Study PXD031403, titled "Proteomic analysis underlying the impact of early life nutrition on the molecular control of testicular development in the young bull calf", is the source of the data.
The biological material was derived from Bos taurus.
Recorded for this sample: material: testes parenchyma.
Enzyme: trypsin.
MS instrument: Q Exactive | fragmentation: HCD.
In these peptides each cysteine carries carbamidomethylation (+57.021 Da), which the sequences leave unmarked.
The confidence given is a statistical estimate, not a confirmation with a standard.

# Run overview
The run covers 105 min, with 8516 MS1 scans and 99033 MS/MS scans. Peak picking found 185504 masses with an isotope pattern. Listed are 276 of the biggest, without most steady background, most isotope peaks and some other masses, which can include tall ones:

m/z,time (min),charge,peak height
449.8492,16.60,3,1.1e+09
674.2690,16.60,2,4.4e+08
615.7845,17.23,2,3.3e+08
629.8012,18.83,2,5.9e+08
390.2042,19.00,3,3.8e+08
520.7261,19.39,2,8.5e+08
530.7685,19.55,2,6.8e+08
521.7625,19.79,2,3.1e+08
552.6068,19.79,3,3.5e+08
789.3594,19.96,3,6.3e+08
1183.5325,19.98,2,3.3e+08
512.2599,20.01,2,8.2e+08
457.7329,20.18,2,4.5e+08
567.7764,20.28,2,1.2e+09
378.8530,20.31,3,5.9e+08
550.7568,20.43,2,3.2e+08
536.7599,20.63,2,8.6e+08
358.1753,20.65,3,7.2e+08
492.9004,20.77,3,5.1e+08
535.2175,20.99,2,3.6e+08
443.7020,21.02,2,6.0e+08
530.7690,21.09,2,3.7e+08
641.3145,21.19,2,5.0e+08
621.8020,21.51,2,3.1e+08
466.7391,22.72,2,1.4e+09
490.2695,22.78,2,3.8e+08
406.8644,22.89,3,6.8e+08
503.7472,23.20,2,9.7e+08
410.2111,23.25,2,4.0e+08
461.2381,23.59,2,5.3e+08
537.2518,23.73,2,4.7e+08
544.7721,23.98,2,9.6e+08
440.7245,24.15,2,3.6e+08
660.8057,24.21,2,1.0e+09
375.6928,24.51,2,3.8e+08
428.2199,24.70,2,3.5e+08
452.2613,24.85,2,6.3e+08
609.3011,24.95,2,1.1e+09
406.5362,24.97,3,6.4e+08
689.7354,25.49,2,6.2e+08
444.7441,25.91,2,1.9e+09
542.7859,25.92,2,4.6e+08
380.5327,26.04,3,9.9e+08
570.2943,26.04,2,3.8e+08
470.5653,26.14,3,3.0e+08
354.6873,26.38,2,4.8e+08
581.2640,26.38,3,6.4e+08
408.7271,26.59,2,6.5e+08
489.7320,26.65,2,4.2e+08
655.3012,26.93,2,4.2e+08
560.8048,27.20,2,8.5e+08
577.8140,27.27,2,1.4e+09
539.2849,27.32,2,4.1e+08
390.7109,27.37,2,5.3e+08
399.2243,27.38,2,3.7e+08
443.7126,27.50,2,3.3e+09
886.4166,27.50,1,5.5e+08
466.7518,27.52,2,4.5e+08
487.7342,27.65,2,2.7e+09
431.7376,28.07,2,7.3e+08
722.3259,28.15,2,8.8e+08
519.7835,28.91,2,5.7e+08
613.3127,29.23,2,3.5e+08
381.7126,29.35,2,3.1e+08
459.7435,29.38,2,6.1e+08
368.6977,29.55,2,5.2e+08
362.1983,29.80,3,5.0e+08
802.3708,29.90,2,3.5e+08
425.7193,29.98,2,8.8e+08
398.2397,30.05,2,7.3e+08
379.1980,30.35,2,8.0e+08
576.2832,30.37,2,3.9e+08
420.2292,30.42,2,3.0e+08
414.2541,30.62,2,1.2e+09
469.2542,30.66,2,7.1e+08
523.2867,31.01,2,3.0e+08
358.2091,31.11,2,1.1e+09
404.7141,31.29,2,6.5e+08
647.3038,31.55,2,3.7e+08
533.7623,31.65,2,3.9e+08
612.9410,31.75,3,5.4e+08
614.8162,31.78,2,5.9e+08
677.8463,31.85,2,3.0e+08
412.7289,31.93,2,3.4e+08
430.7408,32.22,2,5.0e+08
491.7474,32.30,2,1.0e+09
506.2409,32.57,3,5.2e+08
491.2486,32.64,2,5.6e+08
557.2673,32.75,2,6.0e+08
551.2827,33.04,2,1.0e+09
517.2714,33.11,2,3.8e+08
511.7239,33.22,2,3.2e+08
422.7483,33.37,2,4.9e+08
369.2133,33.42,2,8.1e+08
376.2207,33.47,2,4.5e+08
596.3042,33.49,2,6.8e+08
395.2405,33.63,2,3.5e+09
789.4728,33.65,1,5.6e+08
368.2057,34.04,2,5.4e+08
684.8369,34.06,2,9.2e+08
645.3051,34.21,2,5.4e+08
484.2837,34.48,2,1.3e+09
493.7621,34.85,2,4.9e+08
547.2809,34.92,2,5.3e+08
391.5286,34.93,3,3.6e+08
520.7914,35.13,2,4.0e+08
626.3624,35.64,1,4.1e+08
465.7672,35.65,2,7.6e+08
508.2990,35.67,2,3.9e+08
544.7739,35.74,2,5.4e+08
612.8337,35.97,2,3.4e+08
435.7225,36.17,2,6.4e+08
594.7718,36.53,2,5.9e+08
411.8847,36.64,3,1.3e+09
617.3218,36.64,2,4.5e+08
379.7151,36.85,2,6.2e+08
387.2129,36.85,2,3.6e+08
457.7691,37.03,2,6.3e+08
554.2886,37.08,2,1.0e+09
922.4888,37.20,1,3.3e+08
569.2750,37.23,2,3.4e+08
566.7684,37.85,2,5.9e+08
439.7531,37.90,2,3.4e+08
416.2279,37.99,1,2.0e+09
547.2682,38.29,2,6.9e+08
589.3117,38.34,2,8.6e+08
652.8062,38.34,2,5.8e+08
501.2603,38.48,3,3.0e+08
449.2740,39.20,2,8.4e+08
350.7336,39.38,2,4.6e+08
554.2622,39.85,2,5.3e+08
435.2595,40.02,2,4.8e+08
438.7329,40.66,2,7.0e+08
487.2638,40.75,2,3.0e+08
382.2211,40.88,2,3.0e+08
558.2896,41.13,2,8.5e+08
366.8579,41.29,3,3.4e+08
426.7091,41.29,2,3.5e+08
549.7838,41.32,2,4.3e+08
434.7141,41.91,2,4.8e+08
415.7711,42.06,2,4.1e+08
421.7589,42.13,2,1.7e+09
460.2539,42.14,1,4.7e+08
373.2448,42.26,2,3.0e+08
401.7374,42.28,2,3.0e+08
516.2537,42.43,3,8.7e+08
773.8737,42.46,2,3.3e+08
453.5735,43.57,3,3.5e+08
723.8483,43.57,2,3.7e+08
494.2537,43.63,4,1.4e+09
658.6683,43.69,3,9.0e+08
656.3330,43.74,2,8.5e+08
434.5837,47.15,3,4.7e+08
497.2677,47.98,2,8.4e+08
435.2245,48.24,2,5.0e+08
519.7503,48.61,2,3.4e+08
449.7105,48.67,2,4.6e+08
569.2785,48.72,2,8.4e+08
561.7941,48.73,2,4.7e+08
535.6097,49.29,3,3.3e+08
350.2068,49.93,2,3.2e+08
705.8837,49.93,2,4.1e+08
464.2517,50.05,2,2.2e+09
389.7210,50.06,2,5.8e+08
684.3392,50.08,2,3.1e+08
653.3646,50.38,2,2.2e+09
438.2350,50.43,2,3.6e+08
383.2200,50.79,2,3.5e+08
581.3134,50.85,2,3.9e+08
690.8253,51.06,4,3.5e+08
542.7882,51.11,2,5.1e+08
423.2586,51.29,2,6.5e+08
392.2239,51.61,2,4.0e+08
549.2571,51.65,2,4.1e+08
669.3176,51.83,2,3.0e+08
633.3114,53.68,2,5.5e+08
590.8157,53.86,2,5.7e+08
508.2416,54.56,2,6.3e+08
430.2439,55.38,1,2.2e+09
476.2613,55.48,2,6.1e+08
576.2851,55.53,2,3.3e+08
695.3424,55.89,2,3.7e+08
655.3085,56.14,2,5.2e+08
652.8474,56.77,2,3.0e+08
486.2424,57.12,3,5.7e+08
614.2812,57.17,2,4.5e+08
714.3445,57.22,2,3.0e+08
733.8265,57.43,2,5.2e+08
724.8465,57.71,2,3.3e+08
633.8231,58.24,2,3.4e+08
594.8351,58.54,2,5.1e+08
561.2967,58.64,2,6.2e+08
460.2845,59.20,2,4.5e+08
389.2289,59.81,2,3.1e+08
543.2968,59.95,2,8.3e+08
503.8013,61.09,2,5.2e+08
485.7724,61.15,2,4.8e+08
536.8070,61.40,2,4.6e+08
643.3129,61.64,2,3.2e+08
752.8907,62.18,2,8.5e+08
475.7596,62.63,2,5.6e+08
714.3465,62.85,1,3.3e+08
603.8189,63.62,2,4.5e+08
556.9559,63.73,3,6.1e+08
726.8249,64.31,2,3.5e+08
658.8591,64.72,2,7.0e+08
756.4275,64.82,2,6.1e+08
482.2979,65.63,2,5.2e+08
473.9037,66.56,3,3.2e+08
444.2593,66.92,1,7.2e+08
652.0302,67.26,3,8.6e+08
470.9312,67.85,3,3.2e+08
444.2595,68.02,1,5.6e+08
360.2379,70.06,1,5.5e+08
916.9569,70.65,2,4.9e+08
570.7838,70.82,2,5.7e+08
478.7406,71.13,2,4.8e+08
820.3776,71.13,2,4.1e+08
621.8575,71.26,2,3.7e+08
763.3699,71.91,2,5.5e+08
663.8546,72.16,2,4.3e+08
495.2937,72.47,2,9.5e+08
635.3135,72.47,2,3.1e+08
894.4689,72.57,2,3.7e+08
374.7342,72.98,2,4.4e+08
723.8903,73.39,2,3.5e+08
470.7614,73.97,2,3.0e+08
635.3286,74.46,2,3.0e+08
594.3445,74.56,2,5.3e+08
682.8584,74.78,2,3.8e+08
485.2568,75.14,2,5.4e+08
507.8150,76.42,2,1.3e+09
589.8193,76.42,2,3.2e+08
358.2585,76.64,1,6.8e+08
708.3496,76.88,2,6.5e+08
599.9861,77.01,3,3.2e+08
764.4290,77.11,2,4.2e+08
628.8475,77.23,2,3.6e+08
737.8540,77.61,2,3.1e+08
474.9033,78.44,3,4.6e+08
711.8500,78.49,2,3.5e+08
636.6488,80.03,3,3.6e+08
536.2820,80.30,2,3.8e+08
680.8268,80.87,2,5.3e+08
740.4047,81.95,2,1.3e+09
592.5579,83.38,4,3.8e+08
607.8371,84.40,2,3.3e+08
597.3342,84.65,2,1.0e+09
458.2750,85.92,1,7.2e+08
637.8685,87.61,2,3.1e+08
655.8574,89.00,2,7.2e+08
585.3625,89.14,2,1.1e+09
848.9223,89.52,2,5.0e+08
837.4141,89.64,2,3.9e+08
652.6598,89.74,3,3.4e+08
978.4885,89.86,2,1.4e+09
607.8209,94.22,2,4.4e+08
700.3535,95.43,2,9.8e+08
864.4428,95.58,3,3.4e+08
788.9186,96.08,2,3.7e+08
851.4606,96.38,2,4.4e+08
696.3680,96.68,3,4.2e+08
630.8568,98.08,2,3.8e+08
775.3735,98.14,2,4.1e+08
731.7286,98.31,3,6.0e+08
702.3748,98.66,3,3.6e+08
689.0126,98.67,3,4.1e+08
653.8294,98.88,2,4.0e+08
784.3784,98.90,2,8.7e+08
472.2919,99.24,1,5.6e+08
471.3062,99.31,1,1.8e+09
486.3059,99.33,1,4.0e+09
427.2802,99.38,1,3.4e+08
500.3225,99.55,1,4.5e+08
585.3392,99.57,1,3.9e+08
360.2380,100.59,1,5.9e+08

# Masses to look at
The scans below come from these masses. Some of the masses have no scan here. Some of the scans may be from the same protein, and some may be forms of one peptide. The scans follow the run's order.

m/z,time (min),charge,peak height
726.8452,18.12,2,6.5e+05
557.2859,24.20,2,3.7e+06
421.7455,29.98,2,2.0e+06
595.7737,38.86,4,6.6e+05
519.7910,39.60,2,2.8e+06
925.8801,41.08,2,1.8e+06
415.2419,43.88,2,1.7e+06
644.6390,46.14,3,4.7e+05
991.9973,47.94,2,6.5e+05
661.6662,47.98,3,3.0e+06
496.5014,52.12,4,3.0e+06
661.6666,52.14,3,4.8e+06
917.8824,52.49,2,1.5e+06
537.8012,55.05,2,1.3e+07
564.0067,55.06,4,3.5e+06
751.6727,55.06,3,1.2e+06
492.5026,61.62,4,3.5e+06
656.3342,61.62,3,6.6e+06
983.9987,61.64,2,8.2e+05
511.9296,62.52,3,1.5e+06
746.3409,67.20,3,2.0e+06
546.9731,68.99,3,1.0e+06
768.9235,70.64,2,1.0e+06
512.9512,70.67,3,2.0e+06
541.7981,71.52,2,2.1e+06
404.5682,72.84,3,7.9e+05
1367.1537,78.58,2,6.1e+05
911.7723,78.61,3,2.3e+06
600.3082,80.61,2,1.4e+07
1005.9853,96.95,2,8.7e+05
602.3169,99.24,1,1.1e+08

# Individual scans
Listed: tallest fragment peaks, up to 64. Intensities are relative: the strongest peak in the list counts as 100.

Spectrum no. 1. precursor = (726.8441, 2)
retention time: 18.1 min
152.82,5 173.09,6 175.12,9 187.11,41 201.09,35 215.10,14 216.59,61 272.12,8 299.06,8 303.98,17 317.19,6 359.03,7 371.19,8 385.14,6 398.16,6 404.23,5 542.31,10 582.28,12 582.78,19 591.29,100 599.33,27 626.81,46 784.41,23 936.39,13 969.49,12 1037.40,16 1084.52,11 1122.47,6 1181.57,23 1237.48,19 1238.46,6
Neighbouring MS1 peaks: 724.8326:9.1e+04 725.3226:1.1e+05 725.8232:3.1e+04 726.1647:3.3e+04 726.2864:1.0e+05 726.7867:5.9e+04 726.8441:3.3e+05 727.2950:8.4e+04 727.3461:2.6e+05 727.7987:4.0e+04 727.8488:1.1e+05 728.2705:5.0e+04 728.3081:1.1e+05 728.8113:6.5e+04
Candidate peptides: {"AEAPDGQGQGPQAAR": "confident, 99%"}
Fragment matches:
173.09  a2
175.12  y1
201.09  b2
272.12  b3
317.19  y3
542.31  y5
582.28  y12-H2O²⁺
582.78  y12-NH3²⁺
591.29  y12²⁺
599.33  y6
626.81  y13²⁺
784.41  y8
969.49  y10
1084.52  y11
1181.57  y12

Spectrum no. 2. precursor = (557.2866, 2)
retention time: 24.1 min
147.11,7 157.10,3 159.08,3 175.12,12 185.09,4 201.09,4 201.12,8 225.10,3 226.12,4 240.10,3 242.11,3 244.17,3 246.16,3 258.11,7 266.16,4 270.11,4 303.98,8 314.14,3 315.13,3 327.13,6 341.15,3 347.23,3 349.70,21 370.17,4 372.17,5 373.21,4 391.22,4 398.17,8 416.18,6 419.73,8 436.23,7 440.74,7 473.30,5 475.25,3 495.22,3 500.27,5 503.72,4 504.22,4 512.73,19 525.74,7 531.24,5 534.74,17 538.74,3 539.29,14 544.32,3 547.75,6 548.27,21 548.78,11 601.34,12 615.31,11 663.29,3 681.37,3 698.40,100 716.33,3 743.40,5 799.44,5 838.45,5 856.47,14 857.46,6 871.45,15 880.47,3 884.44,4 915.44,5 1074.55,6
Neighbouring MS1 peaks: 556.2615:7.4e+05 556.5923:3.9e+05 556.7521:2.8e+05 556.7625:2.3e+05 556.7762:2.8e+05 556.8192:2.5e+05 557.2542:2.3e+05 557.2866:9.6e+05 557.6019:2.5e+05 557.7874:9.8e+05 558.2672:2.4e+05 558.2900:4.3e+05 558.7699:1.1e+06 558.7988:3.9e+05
Candidate peptides: {"GAEGTPGAGLQR": "confident, 99%"}
Fragment matches:
159.08  internal GT
175.12  y1
201.09  internal AE
226.12  internal PGA
240.10  b3-H2O
258.11  b3
315.13  b4
349.70  y7²⁺
391.22  y8-H2O²⁺
398.17  b5-H2O
416.18  b5
419.73  y9-H2O²⁺
495.22  b6-H2O
544.32  y5
601.34  y6
681.37  y7-NH3
698.40  y7
799.44  y8
838.45  y9-H2O
856.47  y9

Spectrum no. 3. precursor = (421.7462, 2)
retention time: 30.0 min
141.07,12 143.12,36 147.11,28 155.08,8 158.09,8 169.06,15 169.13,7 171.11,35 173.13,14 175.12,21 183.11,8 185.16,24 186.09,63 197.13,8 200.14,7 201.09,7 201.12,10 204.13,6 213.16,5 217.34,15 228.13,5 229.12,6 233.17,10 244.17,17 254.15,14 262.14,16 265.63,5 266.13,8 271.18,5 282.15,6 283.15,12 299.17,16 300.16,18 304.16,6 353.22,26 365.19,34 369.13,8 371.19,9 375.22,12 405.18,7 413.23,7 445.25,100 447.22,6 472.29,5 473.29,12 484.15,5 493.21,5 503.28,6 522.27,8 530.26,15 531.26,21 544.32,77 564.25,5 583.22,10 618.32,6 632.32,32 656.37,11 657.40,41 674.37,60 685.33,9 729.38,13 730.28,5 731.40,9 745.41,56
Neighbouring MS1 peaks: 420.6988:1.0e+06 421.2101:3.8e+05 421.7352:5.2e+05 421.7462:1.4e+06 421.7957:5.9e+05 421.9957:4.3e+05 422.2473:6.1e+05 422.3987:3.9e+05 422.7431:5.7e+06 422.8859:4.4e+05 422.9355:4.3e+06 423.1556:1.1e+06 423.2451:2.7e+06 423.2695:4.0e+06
Candidate peptides: {"ANLVGNVR": "confident, 99%"}
Fragment matches:
158.09  a2
169.06  b2-NH3
175.12  y1
186.09  b2
271.18  a3
282.15  b3-NH3
299.17  b3
413.23  precursor-NH3²⁺
445.25  y4
544.32  y5
657.40  y6

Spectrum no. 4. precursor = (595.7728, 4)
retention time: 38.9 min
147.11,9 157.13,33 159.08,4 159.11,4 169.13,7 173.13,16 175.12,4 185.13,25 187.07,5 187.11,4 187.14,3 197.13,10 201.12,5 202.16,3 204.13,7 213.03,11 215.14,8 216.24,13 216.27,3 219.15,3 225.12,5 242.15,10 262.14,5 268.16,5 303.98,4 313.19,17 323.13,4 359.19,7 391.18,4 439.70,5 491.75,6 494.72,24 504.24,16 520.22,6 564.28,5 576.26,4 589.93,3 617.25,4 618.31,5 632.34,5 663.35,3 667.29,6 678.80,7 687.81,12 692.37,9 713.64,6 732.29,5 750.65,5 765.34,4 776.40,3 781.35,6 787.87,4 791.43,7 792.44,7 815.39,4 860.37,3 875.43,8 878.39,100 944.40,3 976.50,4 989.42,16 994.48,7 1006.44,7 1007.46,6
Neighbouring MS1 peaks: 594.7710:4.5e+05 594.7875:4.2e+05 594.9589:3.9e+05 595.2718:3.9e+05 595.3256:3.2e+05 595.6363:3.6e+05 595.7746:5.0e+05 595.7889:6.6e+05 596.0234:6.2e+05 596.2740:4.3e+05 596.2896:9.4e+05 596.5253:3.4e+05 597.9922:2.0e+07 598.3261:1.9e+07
Candidate peptides: {"LQNGDLDHM[Oxidation]IPQHCSGELDGK": "possible, 60%", "anything else": "possible, 40%"}
Fragment matches:
147.11  y1
187.11  y2-NH3
204.13  y2
225.12  b2-NH3
242.15  b2
618.31  y6
713.64  y19³⁺

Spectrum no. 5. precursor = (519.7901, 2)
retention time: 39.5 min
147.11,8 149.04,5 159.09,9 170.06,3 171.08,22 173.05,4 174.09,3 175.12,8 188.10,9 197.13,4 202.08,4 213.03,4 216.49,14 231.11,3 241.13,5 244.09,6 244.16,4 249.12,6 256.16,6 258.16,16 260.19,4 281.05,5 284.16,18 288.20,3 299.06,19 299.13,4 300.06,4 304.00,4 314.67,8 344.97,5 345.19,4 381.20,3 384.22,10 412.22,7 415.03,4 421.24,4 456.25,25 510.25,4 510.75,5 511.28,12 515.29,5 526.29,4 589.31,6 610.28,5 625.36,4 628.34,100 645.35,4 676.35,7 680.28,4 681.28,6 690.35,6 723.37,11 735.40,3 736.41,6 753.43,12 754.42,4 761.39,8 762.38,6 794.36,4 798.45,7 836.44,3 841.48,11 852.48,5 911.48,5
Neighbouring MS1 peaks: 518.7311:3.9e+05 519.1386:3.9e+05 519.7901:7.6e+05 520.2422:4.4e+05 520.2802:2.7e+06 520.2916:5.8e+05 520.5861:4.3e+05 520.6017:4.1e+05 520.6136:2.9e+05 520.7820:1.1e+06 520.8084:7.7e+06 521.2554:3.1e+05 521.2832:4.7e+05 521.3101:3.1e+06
Candidate peptides: {"WVQVHELK": "confident, 99%"}
Fragment matches:
147.11  y1
159.09  imm. W
258.16  a2
260.19  y2
381.20  b6-H2O²⁺
511.28  precursor-NH3²⁺
526.29  y4
625.36  y5
735.40  y6-H2O
736.41  y6-NH3
753.43  y6
852.48  y7

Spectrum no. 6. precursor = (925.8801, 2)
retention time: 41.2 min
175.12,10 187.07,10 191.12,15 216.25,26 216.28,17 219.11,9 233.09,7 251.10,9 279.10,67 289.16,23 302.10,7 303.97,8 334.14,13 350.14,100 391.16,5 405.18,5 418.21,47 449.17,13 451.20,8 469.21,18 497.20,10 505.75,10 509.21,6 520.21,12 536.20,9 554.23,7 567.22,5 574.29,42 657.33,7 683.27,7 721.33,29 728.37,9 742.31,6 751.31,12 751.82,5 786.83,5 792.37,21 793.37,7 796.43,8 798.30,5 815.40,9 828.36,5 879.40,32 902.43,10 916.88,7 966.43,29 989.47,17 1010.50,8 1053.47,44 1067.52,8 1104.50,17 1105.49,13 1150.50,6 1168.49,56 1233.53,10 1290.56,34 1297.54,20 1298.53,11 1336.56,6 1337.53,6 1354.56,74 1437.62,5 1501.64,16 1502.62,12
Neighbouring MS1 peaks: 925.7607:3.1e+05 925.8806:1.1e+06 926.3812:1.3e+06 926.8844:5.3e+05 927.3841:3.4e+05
Candidate peptides: {"YDAFGEDSSSAM[Oxidation]GVENR": "confident, 99%"}
Fragment matches:
175.12  y1
187.07  internal DA
191.12  internal AF-CO
219.11  internal AF
251.10  a2
279.10  b2
289.16  y2
302.10  internal GED
334.14  internal DAF
350.14  b3
391.16  internal DAFG
405.18  internal AFGE
418.21  y3
449.17  internal FGED
469.21  a4
497.20  b4
554.23  b5
574.29  y5
657.33  y6-CH4SO
683.27  b6
721.33  y6
728.37  y7-CH4SO
742.31  y14-H2O²⁺
751.31  y14²⁺
786.83  y15²⁺
792.37  y7
798.30  b7
815.40  y8-CH4SO
879.40  y8
902.43  y9-CH4SO
916.88  precursor-H2O²⁺
966.43  y9
989.47  y10-CH4SO
1053.47  y10
1168.49  y11
1233.53  y12-CH4SO
1290.56  y13-CH4SO
1297.54  y12
1336.56  y13-H2O
1337.53  y13-NH3
1354.56  y13
1437.62  y14-CH4SO
1501.64  y14

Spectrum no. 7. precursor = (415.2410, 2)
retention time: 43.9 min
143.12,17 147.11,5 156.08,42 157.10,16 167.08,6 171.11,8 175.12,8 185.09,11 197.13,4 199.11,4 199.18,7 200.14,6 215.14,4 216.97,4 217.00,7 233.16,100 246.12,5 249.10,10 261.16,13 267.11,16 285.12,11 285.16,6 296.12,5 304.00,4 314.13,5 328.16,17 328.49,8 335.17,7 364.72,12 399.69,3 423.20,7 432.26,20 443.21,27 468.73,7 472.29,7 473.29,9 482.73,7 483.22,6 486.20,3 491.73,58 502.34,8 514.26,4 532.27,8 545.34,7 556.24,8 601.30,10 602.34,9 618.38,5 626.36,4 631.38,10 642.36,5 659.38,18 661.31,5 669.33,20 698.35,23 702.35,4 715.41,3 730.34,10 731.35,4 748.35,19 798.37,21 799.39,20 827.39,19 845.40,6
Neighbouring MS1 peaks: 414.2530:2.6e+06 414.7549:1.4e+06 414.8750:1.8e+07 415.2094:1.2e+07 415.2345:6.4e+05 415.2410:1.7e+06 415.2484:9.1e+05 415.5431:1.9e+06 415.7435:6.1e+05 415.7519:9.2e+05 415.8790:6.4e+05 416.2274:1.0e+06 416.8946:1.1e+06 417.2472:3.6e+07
Candidate peptides: {"TPELTLR": "probable, 90%"}
Fragment matches:
171.11  a2
175.12  y1
199.11  b2
364.72  y6²⁺
502.34  y4
631.38  y5

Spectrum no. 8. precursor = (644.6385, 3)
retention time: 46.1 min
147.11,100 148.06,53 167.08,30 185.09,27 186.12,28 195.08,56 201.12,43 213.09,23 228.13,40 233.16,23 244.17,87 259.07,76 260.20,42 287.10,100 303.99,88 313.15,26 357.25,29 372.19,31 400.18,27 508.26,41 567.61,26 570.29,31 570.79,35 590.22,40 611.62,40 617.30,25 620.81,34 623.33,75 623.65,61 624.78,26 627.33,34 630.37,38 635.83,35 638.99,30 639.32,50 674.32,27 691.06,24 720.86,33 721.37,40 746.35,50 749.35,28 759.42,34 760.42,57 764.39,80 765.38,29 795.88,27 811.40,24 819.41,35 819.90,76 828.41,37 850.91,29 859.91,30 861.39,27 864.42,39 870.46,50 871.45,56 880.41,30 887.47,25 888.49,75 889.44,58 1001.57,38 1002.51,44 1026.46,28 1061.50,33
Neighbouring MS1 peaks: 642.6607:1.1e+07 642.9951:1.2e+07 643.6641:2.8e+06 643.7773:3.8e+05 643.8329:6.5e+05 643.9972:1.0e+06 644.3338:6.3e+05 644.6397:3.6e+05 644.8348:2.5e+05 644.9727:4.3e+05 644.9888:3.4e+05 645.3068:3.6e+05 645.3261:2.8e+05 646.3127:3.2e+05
Candidate peptides: {"EM[Oxidation]QSSLTHLDSNESPIK": "confident, 99%"}
Fragment matches:
147.11  y1
213.09  b2-CH4SO
259.07  b2-H2O
260.20  y2
357.25  y3
570.29  y10²⁺
620.81  y11²⁺
720.86  y13²⁺
764.39  y14²⁺
819.41  y15-H2O²⁺
819.90  y15-NH3²⁺
828.41  y15²⁺
889.44  y8
1002.51  y9
1026.46  b9-NH3

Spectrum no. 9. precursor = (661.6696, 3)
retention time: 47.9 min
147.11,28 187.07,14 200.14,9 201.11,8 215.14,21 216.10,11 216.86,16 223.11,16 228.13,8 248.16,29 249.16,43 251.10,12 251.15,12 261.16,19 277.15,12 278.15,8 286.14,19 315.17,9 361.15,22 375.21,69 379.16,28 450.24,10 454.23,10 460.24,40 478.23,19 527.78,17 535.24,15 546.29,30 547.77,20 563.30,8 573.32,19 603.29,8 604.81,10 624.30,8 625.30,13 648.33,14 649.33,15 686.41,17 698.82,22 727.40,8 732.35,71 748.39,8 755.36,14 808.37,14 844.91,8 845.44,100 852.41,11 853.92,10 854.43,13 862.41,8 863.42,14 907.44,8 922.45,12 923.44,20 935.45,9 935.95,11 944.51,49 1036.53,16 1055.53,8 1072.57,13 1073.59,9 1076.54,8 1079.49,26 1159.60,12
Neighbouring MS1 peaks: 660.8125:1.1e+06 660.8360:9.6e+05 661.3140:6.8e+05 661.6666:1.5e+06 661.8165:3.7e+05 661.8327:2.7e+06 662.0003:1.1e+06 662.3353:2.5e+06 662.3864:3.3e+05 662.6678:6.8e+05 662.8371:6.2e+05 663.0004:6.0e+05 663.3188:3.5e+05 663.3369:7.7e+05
Candidate peptides: {"LYEQHHVVQDM[Oxidation]LVPMK": "probable, 90%"}
Fragment matches:
147.11  y1
249.16  a2
277.15  b2
278.15  y2
375.21  y3
454.23  b7²⁺
625.30  b10²⁺
648.33  y11-NH3²⁺
698.82  b11²⁺
755.36  b12²⁺
808.37  b6
844.91  b14-NH3²⁺
853.92  y14²⁺
907.44  b7
935.45  y15²⁺
935.95  y15²⁺ isotope
1076.54  y9

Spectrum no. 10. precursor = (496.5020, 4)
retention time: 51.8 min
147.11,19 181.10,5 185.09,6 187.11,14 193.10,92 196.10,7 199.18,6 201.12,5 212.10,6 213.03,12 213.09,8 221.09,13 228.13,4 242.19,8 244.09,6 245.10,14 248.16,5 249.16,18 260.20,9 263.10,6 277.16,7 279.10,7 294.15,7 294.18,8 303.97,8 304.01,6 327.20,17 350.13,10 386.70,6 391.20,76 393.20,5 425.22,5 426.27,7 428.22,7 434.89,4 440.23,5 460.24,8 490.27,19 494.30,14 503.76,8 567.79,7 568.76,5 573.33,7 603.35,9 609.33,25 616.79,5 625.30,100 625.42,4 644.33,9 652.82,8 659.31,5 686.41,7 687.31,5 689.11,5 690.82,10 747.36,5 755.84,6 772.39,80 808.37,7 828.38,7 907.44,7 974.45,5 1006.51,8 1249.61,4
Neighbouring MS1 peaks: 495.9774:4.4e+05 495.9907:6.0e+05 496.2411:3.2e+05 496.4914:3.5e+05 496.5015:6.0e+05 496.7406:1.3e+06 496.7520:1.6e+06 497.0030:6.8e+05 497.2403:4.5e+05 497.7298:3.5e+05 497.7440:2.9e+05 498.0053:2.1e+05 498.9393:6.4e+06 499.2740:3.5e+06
The same neutral mass as scan 9, at another charge, but 4 min later. A modification may sit on another residue here, which would move the fragments between the two sites. Recurring here: scan 9's b2, b6, b7, b10²⁺ and y1.
Candidate peptides: {"LYEQHHVVQDMLVPM[Oxidation]K": "confident, 99%"}
Fragment matches:
147.11  y1
196.10  y3²⁺
249.16  a2
277.16  b2
294.15  y2
327.20  y3-CH4SO
391.20  y3
425.22  y7²⁺
426.27  y4-CH4SO
490.27  y4
503.76  b8²⁺
567.79  b9²⁺
603.35  y5
616.79  b10-NH3²⁺
625.30  b10²⁺
690.82  b11²⁺
747.36  b12²⁺
808.37  b6
907.44  b7
1006.51  b8
1249.61  b10

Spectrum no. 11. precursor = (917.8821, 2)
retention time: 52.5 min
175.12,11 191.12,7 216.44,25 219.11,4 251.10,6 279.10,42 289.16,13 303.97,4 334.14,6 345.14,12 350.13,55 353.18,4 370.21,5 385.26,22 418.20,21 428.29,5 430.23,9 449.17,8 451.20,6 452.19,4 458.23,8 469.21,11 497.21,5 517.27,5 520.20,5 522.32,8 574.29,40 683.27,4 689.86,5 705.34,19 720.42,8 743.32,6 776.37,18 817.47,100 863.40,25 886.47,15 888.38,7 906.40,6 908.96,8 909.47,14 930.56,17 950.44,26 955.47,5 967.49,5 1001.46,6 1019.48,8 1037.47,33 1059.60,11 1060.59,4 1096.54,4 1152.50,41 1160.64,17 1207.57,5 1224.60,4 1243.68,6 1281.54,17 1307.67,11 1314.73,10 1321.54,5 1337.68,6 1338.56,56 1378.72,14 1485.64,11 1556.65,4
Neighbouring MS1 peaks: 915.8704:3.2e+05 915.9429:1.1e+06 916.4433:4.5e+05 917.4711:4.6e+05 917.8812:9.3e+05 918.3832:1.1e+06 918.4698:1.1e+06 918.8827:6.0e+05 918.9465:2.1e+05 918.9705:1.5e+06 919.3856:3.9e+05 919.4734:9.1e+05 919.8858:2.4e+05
Against scan 6, the neutral mass is about 16.00 Da lighter. The peaks in common include that scan's b2, b3, b4, b6, y1, y2, y3 and y5. Moved by the same mass: scan 6's y6 to 705.34, y7 to 776.37, y8 to 863.40, y9 to 950.44, y10 to 1037.47.
Candidate peptides: {"YDAFGEDSSSAMGVENR": "confident, 99%"}
Fragment matches:
175.12  y1
191.12  internal AF-CO
219.11  internal AF
251.10  a2
279.10  b2
289.16  y2
334.14  internal DAF
350.13  b3
418.20  y3
449.17  internal FGED
469.21  a4
497.21  b4
517.27  y4
574.29  y5
683.27  b6
705.34  y6
743.32  y14²⁺
776.37  y7
863.40  y8
950.44  y9
1037.47  y10
1152.50  y11
1281.54  y12
1321.54  y13-NH3
1338.56  y13
1485.64  y14
1556.65  y15
Further peaks fit a co-eluting peptide: AASDIAM[Oxidation]TELPPTHPIR (2+), giving b4 345.14, y3 385.26, b5 458.23, y4 522.32, y6 720.42, y7 817.47, y8 930.56, b10 1019.48, y10 1160.64, y12 1378.72

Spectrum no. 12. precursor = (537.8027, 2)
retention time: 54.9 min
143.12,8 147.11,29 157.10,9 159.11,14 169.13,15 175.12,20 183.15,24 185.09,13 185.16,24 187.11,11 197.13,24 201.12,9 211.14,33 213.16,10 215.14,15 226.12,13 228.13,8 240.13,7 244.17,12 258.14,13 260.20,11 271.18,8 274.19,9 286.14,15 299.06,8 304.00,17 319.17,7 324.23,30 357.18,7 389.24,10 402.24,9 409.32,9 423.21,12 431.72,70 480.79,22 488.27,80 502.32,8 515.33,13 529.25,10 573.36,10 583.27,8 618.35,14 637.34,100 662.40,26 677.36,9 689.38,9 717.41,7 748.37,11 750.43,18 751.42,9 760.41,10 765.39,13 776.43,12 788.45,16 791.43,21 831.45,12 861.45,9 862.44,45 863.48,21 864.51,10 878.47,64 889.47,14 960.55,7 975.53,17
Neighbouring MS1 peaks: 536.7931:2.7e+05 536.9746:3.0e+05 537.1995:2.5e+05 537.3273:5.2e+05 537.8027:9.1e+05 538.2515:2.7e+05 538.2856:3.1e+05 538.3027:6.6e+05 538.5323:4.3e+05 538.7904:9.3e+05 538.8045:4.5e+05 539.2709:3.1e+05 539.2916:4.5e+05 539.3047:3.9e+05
Candidate peptides: {"VPSEFLVQR": "confident, 99%"}
Fragment matches:
169.13  a2
175.12  y1
197.13  b2
402.24  y3
488.27  y8²⁺
515.33  y4
662.40  y5
791.43  y6
861.45  y7-NH3
878.47  y7
975.53  y8
Further peaks fit a co-eluting peptide: ELEEALLEK (2+), giving y1 147.11, y3 389.24, y4 502.32, y5 573.36, y7 831.45

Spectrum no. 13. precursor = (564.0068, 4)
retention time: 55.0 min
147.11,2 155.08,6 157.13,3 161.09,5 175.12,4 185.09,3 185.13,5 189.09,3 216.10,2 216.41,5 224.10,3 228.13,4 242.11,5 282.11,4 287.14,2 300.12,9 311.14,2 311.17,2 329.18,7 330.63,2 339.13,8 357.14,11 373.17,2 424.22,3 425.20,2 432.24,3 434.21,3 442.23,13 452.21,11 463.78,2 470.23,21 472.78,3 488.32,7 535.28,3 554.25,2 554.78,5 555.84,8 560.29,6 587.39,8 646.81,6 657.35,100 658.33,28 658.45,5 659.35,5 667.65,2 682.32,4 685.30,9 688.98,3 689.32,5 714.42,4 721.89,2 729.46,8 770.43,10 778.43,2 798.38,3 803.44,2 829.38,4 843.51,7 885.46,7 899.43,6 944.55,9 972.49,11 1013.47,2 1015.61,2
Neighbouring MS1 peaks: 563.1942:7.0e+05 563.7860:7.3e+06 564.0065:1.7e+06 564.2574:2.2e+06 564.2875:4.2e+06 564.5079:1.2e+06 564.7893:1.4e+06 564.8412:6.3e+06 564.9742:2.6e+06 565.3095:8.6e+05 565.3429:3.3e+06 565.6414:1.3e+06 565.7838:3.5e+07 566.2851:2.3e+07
Candidate peptides: {"TSPYDHM[Oxidation]LPSAAHFSEYAGR": "probable, 90%"}
Fragment matches:
161.09  a2
175.12  y1
189.09  b2
646.81  y12²⁺
682.32  y6
688.98  y18³⁺
689.32  y18³⁺ isotope
829.38  y7
Further peaks fit a co-eluting peptide: GPSDLPGAAWR (2+), giving b2 155.08, b3 242.11, b4 357.14, y3 432.24, b5 470.23, y5 560.29, y6 657.35, y7 770.43, y8 885.46, y9 972.49

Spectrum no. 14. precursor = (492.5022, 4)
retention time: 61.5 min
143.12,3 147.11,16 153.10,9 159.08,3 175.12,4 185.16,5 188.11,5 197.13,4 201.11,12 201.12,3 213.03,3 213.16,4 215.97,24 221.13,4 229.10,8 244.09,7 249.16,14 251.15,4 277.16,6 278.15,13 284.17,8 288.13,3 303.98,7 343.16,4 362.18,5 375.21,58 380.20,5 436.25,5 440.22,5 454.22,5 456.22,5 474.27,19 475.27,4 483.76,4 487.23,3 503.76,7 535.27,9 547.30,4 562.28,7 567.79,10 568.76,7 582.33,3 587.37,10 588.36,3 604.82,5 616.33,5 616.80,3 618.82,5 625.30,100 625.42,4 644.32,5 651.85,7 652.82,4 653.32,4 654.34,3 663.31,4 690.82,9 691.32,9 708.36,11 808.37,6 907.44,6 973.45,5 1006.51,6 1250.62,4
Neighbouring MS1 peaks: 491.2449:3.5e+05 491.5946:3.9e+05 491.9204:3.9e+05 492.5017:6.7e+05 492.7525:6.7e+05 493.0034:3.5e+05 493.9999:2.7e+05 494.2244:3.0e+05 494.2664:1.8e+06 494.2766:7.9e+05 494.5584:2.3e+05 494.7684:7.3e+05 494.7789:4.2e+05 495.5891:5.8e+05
Relative to scan 10, this peptide measures about 16.00 Da lighter. Shared peaks include that scan's b6, b7, b8, b8²⁺, b9²⁺, b10²⁺, b11²⁺ and y1. Shifted by that mass, divided by the ion's charge: scan 10's y2 to 278.15, y3 to 375.21, y3²⁺ to 188.11, y4 to 474.27.
Candidate peptides: {"LYEQHHVVQDMLVPMK": "confident, 99%"}
Fragment matches:
147.11  y1
185.16  internal LV-CO
188.11  y3²⁺
197.13  internal VP
201.11  internal PM-CO
213.16  internal LV
229.10  internal PM
244.09  internal QD
249.16  a2
277.16  b2
278.15  y2
343.16  internal VQD
375.21  y3
454.22  b7²⁺
474.27  y4
503.76  b8²⁺
567.79  b9²⁺
625.30  b10²⁺
690.82  b11²⁺
691.32  b11²⁺ isotope
708.36  y12-H2O²⁺
808.37  b6
907.44  b7
1006.51  b8

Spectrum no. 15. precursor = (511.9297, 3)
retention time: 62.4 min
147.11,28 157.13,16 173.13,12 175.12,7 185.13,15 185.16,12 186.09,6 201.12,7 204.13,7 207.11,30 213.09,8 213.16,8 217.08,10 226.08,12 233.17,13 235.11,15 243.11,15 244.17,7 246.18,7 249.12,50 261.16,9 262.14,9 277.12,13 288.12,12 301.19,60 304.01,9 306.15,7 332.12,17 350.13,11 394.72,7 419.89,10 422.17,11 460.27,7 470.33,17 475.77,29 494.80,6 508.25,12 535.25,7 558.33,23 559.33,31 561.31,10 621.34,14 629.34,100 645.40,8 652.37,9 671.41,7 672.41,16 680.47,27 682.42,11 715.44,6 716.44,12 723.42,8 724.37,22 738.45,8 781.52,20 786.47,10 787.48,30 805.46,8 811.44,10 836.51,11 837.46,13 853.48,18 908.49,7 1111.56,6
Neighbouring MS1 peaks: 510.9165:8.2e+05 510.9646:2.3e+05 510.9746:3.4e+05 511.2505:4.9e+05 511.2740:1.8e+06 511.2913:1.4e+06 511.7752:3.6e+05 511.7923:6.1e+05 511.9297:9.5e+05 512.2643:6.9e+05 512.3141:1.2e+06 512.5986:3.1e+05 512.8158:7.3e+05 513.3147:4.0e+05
Candidate peptides: {"FEPVRGLEAICDK": "confident, 99%"}
Fragment matches:
147.11  y1
249.12  a2
262.14  y2
277.12  b2
419.89  y11³⁺
422.17  y3
535.25  y4
629.34  b5

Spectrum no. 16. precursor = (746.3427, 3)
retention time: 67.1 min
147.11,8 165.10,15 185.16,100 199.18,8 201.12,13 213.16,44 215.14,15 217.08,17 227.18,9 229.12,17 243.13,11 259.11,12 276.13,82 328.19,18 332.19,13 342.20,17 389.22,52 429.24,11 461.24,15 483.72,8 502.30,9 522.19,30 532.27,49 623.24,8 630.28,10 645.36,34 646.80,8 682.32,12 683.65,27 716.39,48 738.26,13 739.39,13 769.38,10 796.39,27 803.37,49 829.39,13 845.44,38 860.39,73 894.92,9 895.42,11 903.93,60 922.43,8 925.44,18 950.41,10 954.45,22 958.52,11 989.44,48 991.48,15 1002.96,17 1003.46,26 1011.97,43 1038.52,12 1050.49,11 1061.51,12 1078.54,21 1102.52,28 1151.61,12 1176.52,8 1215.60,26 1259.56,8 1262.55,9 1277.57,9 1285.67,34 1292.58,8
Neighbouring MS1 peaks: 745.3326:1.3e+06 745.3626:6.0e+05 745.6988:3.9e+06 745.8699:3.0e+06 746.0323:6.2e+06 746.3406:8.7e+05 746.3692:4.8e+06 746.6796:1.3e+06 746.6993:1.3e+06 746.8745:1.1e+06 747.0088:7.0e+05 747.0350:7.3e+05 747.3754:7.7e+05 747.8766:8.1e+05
Against scan 13, the neutral mass is about 15.99 Da lighter. Recurring here: scan 13's y6, y7 and y12²⁺. Shifted by that mass, divided by the ion's charge: that scan's y18³⁺ to 683.65.
Candidate peptides: {"TSPYDHMLPSAAHFSEYAGR": "probable, 90%"}
Fragment matches:
483.72  y8²⁺
646.80  y12²⁺
682.32  y6
683.65  y18³⁺
829.39  y7
894.92  y16²⁺
895.42  y16²⁺ isotope
1292.58  y12

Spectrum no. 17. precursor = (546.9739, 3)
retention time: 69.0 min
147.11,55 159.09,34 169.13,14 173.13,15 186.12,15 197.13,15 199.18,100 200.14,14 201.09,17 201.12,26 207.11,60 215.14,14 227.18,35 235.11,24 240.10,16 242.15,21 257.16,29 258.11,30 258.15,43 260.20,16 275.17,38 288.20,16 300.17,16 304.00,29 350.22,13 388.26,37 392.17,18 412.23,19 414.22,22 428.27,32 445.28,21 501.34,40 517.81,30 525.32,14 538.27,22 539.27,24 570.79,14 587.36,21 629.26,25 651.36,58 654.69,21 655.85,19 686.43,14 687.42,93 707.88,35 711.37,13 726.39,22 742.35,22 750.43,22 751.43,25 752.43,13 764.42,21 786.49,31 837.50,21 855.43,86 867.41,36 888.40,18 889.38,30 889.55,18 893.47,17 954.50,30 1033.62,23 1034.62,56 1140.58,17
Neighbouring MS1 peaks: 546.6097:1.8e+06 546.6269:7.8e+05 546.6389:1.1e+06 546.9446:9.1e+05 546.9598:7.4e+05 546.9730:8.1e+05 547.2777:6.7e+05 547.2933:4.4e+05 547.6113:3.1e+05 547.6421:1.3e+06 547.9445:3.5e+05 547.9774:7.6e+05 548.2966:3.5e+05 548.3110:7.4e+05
Candidate peptides: no reliable match

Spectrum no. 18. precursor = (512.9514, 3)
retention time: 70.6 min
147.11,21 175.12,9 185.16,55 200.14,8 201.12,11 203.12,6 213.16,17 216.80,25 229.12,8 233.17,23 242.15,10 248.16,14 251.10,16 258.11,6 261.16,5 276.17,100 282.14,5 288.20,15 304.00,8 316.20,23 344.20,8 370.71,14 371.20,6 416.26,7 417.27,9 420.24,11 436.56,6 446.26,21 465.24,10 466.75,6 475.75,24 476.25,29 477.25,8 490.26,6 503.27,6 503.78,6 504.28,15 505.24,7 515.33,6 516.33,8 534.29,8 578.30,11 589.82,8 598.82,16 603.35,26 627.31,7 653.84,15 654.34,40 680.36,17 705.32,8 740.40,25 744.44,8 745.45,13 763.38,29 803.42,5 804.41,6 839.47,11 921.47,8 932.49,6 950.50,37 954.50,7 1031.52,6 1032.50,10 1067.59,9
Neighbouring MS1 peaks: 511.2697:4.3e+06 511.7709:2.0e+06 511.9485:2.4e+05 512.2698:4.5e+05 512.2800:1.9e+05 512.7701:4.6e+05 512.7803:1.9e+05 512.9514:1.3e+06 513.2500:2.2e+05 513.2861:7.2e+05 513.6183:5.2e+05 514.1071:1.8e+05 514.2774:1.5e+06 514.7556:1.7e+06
Candidate peptides: {"VLQELDVHVLDTR": "confident, 99%"}
Fragment matches:
175.12  y1
185.16  a2
201.12  internal LD-CO
213.16  b2
229.12  internal LD
242.15  internal LQ
258.11  internal QE
276.17  y2
370.71  y6²⁺
420.24  y7²⁺
465.24  internal LDVH
504.28  y4
534.29  y9²⁺
589.82  y10-H2O²⁺
598.82  y10²⁺
603.35  y5
653.84  y11-H2O²⁺
654.34  y11-NH3²⁺
680.36  b6-H2O
740.40  y6
839.47  y7
954.50  y8
1067.59  y9

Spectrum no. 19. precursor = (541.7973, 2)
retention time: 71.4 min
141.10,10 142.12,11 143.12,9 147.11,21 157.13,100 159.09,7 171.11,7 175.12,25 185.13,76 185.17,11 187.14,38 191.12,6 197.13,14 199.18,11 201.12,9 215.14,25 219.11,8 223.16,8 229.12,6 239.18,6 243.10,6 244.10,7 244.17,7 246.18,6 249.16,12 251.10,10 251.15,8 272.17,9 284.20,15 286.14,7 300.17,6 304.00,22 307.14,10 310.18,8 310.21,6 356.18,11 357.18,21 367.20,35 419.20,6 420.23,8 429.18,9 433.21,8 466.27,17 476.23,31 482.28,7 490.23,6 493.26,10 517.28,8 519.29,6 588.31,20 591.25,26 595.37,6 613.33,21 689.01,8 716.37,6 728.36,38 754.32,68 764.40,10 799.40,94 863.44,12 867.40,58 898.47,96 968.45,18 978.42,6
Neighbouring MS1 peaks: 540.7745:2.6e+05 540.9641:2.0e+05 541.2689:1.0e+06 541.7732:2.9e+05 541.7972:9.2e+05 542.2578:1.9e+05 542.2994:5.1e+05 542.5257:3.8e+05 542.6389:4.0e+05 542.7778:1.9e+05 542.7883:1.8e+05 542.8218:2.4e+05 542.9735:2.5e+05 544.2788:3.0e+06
Candidate peptides: {"ALVADFVGYK": "confident, 99%"}
Fragment matches:
143.12  internal VA-CO
147.11  y1
157.13  a2
171.11  internal VA
185.13  b2
284.20  b3
286.14  internal VAD
310.18  y2
367.20  y3
419.20  internal DFVG
433.21  internal VADF
466.27  y4
613.33  y5
728.36  y6
799.40  y7
898.47  y8

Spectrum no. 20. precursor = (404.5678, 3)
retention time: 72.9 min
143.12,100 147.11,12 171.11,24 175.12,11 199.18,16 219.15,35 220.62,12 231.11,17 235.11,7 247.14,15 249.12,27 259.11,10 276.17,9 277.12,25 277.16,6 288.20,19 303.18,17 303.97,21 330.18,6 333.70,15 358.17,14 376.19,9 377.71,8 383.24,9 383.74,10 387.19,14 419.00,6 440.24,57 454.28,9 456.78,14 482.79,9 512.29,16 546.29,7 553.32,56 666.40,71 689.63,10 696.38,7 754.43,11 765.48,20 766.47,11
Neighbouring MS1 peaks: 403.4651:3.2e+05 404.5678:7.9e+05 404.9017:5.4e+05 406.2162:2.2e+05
Candidate peptides: {"GLEFVLIHQR": "confident, 99%"}
Fragment matches:
143.12  a2
171.11  b2
175.12  y1
219.15  internal FV-CO
220.62  y3²⁺
247.14  internal FV
249.12  internal EF-CO
259.11  internal EF-H2O
277.12  internal EF
277.16  y4²⁺
303.18  y2
333.70  y5²⁺
358.17  internal EFV-H2O
376.19  internal EFV
383.24  y6²⁺
440.24  y3
456.78  y7²⁺
512.29  y8-H2O²⁺
546.29  b5
553.32  y4
666.40  y5
765.48  y6

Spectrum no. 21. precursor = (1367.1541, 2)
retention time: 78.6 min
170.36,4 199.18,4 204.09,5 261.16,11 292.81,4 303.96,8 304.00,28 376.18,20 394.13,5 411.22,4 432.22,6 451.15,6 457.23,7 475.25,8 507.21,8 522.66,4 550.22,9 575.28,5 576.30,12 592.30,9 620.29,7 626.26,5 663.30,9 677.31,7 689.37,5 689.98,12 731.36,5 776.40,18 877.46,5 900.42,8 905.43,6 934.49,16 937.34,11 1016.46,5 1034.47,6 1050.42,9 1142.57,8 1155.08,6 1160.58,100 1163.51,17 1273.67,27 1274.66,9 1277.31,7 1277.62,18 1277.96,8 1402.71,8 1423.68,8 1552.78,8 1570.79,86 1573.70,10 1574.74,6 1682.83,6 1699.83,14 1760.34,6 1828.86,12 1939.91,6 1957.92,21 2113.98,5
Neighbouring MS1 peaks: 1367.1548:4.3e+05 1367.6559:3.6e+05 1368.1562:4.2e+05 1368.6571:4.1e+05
Candidate peptides: {"LIDDYGVEEEPAELPEGTSLTVDNK": "confident, 99%"}
Fragment matches:
199.18  a2
261.16  y2
376.18  y3
411.22  internal PAEL
451.15  internal DDYG
457.23  b4
475.25  y4
507.21  internal IDDY
576.30  y5
592.30  a5
620.29  b5
677.31  b6
689.37  y6
877.46  y8
905.43  b8
934.49  y9
1016.46  b9-H2O
1034.47  b9
1142.57  y11-H2O
1160.58  y11
1163.51  b10
1273.67  y12
1402.71  y13
1552.78  y15-H2O
1570.79  y15
1573.70  b14
1682.83  y16-NH3
1699.83  y16
1828.86  y17
1939.91  b18-H2O
1957.92  b18
2113.98  y20

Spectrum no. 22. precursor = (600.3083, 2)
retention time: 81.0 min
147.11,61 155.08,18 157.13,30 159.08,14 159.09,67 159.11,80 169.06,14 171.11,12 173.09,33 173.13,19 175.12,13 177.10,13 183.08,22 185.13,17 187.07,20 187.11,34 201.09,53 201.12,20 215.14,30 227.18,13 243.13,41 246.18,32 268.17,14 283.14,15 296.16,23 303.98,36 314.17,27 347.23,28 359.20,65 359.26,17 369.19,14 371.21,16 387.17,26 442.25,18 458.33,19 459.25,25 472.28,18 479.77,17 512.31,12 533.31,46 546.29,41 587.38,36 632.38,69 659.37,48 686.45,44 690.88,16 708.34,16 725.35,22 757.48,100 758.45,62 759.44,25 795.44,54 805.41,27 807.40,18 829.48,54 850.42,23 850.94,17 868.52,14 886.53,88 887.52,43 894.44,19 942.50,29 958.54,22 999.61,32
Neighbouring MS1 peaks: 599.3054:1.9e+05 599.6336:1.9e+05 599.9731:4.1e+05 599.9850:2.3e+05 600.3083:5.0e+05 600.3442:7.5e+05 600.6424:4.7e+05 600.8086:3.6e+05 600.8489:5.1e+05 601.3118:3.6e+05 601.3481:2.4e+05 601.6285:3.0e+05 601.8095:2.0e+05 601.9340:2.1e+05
Candidate peptides: {"EGAFYVWTVK": "confident, 99%"}
Fragment matches:
147.11  y1
159.08  a2
159.09  imm. W
169.06  b2-H2O
187.07  b2
246.18  y2
347.23  y3
387.17  b4-H2O
533.31  y4
632.38  y5
795.44  y6
942.50  y7
Further peaks fit a co-eluting peptide: EALEAVEVLVK (2+), giving b2 201.09, b3 314.17, y3 359.26, y4 458.33, y5 587.38, y6 686.45, y7 757.48, y8 886.53, y9 999.61

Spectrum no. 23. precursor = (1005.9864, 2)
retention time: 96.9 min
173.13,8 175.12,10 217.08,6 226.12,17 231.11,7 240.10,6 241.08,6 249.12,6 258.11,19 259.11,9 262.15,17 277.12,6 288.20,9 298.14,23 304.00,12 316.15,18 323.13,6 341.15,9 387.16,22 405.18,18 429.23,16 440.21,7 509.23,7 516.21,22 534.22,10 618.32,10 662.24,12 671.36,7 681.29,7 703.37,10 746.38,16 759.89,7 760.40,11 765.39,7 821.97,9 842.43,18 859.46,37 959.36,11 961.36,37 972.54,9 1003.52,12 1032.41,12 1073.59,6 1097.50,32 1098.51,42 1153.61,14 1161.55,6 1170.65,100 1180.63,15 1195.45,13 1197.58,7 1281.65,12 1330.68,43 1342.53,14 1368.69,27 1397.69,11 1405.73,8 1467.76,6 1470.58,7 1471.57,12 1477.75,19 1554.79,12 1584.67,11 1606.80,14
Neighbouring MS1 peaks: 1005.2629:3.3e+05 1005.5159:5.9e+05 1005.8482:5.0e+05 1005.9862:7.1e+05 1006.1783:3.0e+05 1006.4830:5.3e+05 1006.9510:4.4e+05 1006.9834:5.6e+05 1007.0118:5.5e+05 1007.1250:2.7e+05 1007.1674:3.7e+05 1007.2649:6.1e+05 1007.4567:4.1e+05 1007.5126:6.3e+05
Candidate peptides: {"EFQEFCPTILQQLDSR": "confident, 99%"}
Fragment matches:
175.12  y1
240.10  internal QE-H2O
249.12  a2
258.11  internal QE
259.11  b2-H2O
262.15  y2
277.12  b2
298.14  internal LDS-H2O
316.15  internal LDS
387.16  b3-H2O
405.18  b3
516.21  b4-H2O
534.22  b4
618.32  y5
681.29  b5
746.38  y6
842.43  y7-NH3
859.46  y7
972.54  y8
1073.59  y9
1153.61  y10-NH3
1170.65  y10
1330.68  y11
1477.75  y12
1606.80  y13

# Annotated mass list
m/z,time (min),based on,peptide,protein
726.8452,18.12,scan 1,AEAPDGQGQGPQAAR,PPP1R12C
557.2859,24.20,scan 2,GAEGTPGAGLQR,PPP1R12C
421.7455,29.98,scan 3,ANLVGNVR,MOGS
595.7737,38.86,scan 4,LQNGDLDHM[Oxidation]IPQHCSGELDGK (uncertain),"SLC39A14, if the peptide is right"
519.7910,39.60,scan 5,WVQVHELK,ARPC1B
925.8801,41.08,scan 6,YDAFGEDSSSAM[Oxidation]GVENR,NOP58
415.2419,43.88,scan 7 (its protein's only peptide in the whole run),TPELTLR,C2orf28 (rests on one peptide)
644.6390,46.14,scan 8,EM[Oxidation]QSSLTHLDSNESPIK,UIMC1
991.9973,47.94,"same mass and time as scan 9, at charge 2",LYEQHHVVQDM[Oxidation]LVPMK,DHCR24
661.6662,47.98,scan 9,LYEQHHVVQDM[Oxidation]LVPMK,DHCR24
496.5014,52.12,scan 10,LYEQHHVVQDMLVPM[Oxidation]K,DHCR24
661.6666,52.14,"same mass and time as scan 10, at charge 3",LYEQHHVVQDMLVPM[Oxidation]K,DHCR24
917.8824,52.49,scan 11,YDAFGEDSSSAMGVENR,NOP58
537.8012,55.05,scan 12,VPSEFLVQR,MOGS
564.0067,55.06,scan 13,TSPYDHM[Oxidation]LPSAAHFSEYAGR,MPST
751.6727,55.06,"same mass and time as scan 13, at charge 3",TSPYDHM[Oxidation]LPSAAHFSEYAGR,MPST
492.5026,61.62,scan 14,LYEQHHVVQDMLVPMK,DHCR24
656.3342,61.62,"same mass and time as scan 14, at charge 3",LYEQHHVVQDMLVPMK,DHCR24
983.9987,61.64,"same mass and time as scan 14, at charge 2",LYEQHHVVQDMLVPMK,DHCR24
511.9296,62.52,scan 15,FEPVRGLEAICDK,DHCR24
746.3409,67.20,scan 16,TSPYDHMLPSAAHFSEYAGR,MPST
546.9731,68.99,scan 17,unassigned,-
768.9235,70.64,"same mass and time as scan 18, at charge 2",VLQELDVHVLDTR,GZMM
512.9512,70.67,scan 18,VLQELDVHVLDTR,GZMM
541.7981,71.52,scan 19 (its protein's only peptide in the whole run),ALVADFVGYK,BCL2L2 (rests on one peptide)
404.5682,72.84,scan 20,GLEFVLIHQR,DHCR24
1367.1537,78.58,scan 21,LIDDYGVEEEPAELPEGTSLTVDNK,PURA
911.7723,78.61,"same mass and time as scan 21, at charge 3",LIDDYGVEEEPAELPEGTSLTVDNK,PURA
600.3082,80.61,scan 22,EGAFYVWTVK,SPATA20
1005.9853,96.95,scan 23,EFQEFCPTILQQLDSR,SLC39A14
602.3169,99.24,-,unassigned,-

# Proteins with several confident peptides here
- Scans 1 and 2: 2 peptides of Protein phosphatase 1 regulatory subunit (PPP1R12C, A0A3Q1LWP2). These scans cover residues 438-449 and 610-624 of its 782 residues.
- Scans 3 and 12: 2 peptides of Mannosyl-oligosaccharide glucosidase (MOGS, A0A3Q1M9D9). These scans cover residues 500-508 and 791-798 of its 839 residues.
- Scans 9, 10, 14, 15 and 20: 3 peptides of Delta(24)-sterol reductase (DHCR24, A0A3Q1M7E0). These scans cover residues 22-31, 242-254 and 377-392 of its 555 residues.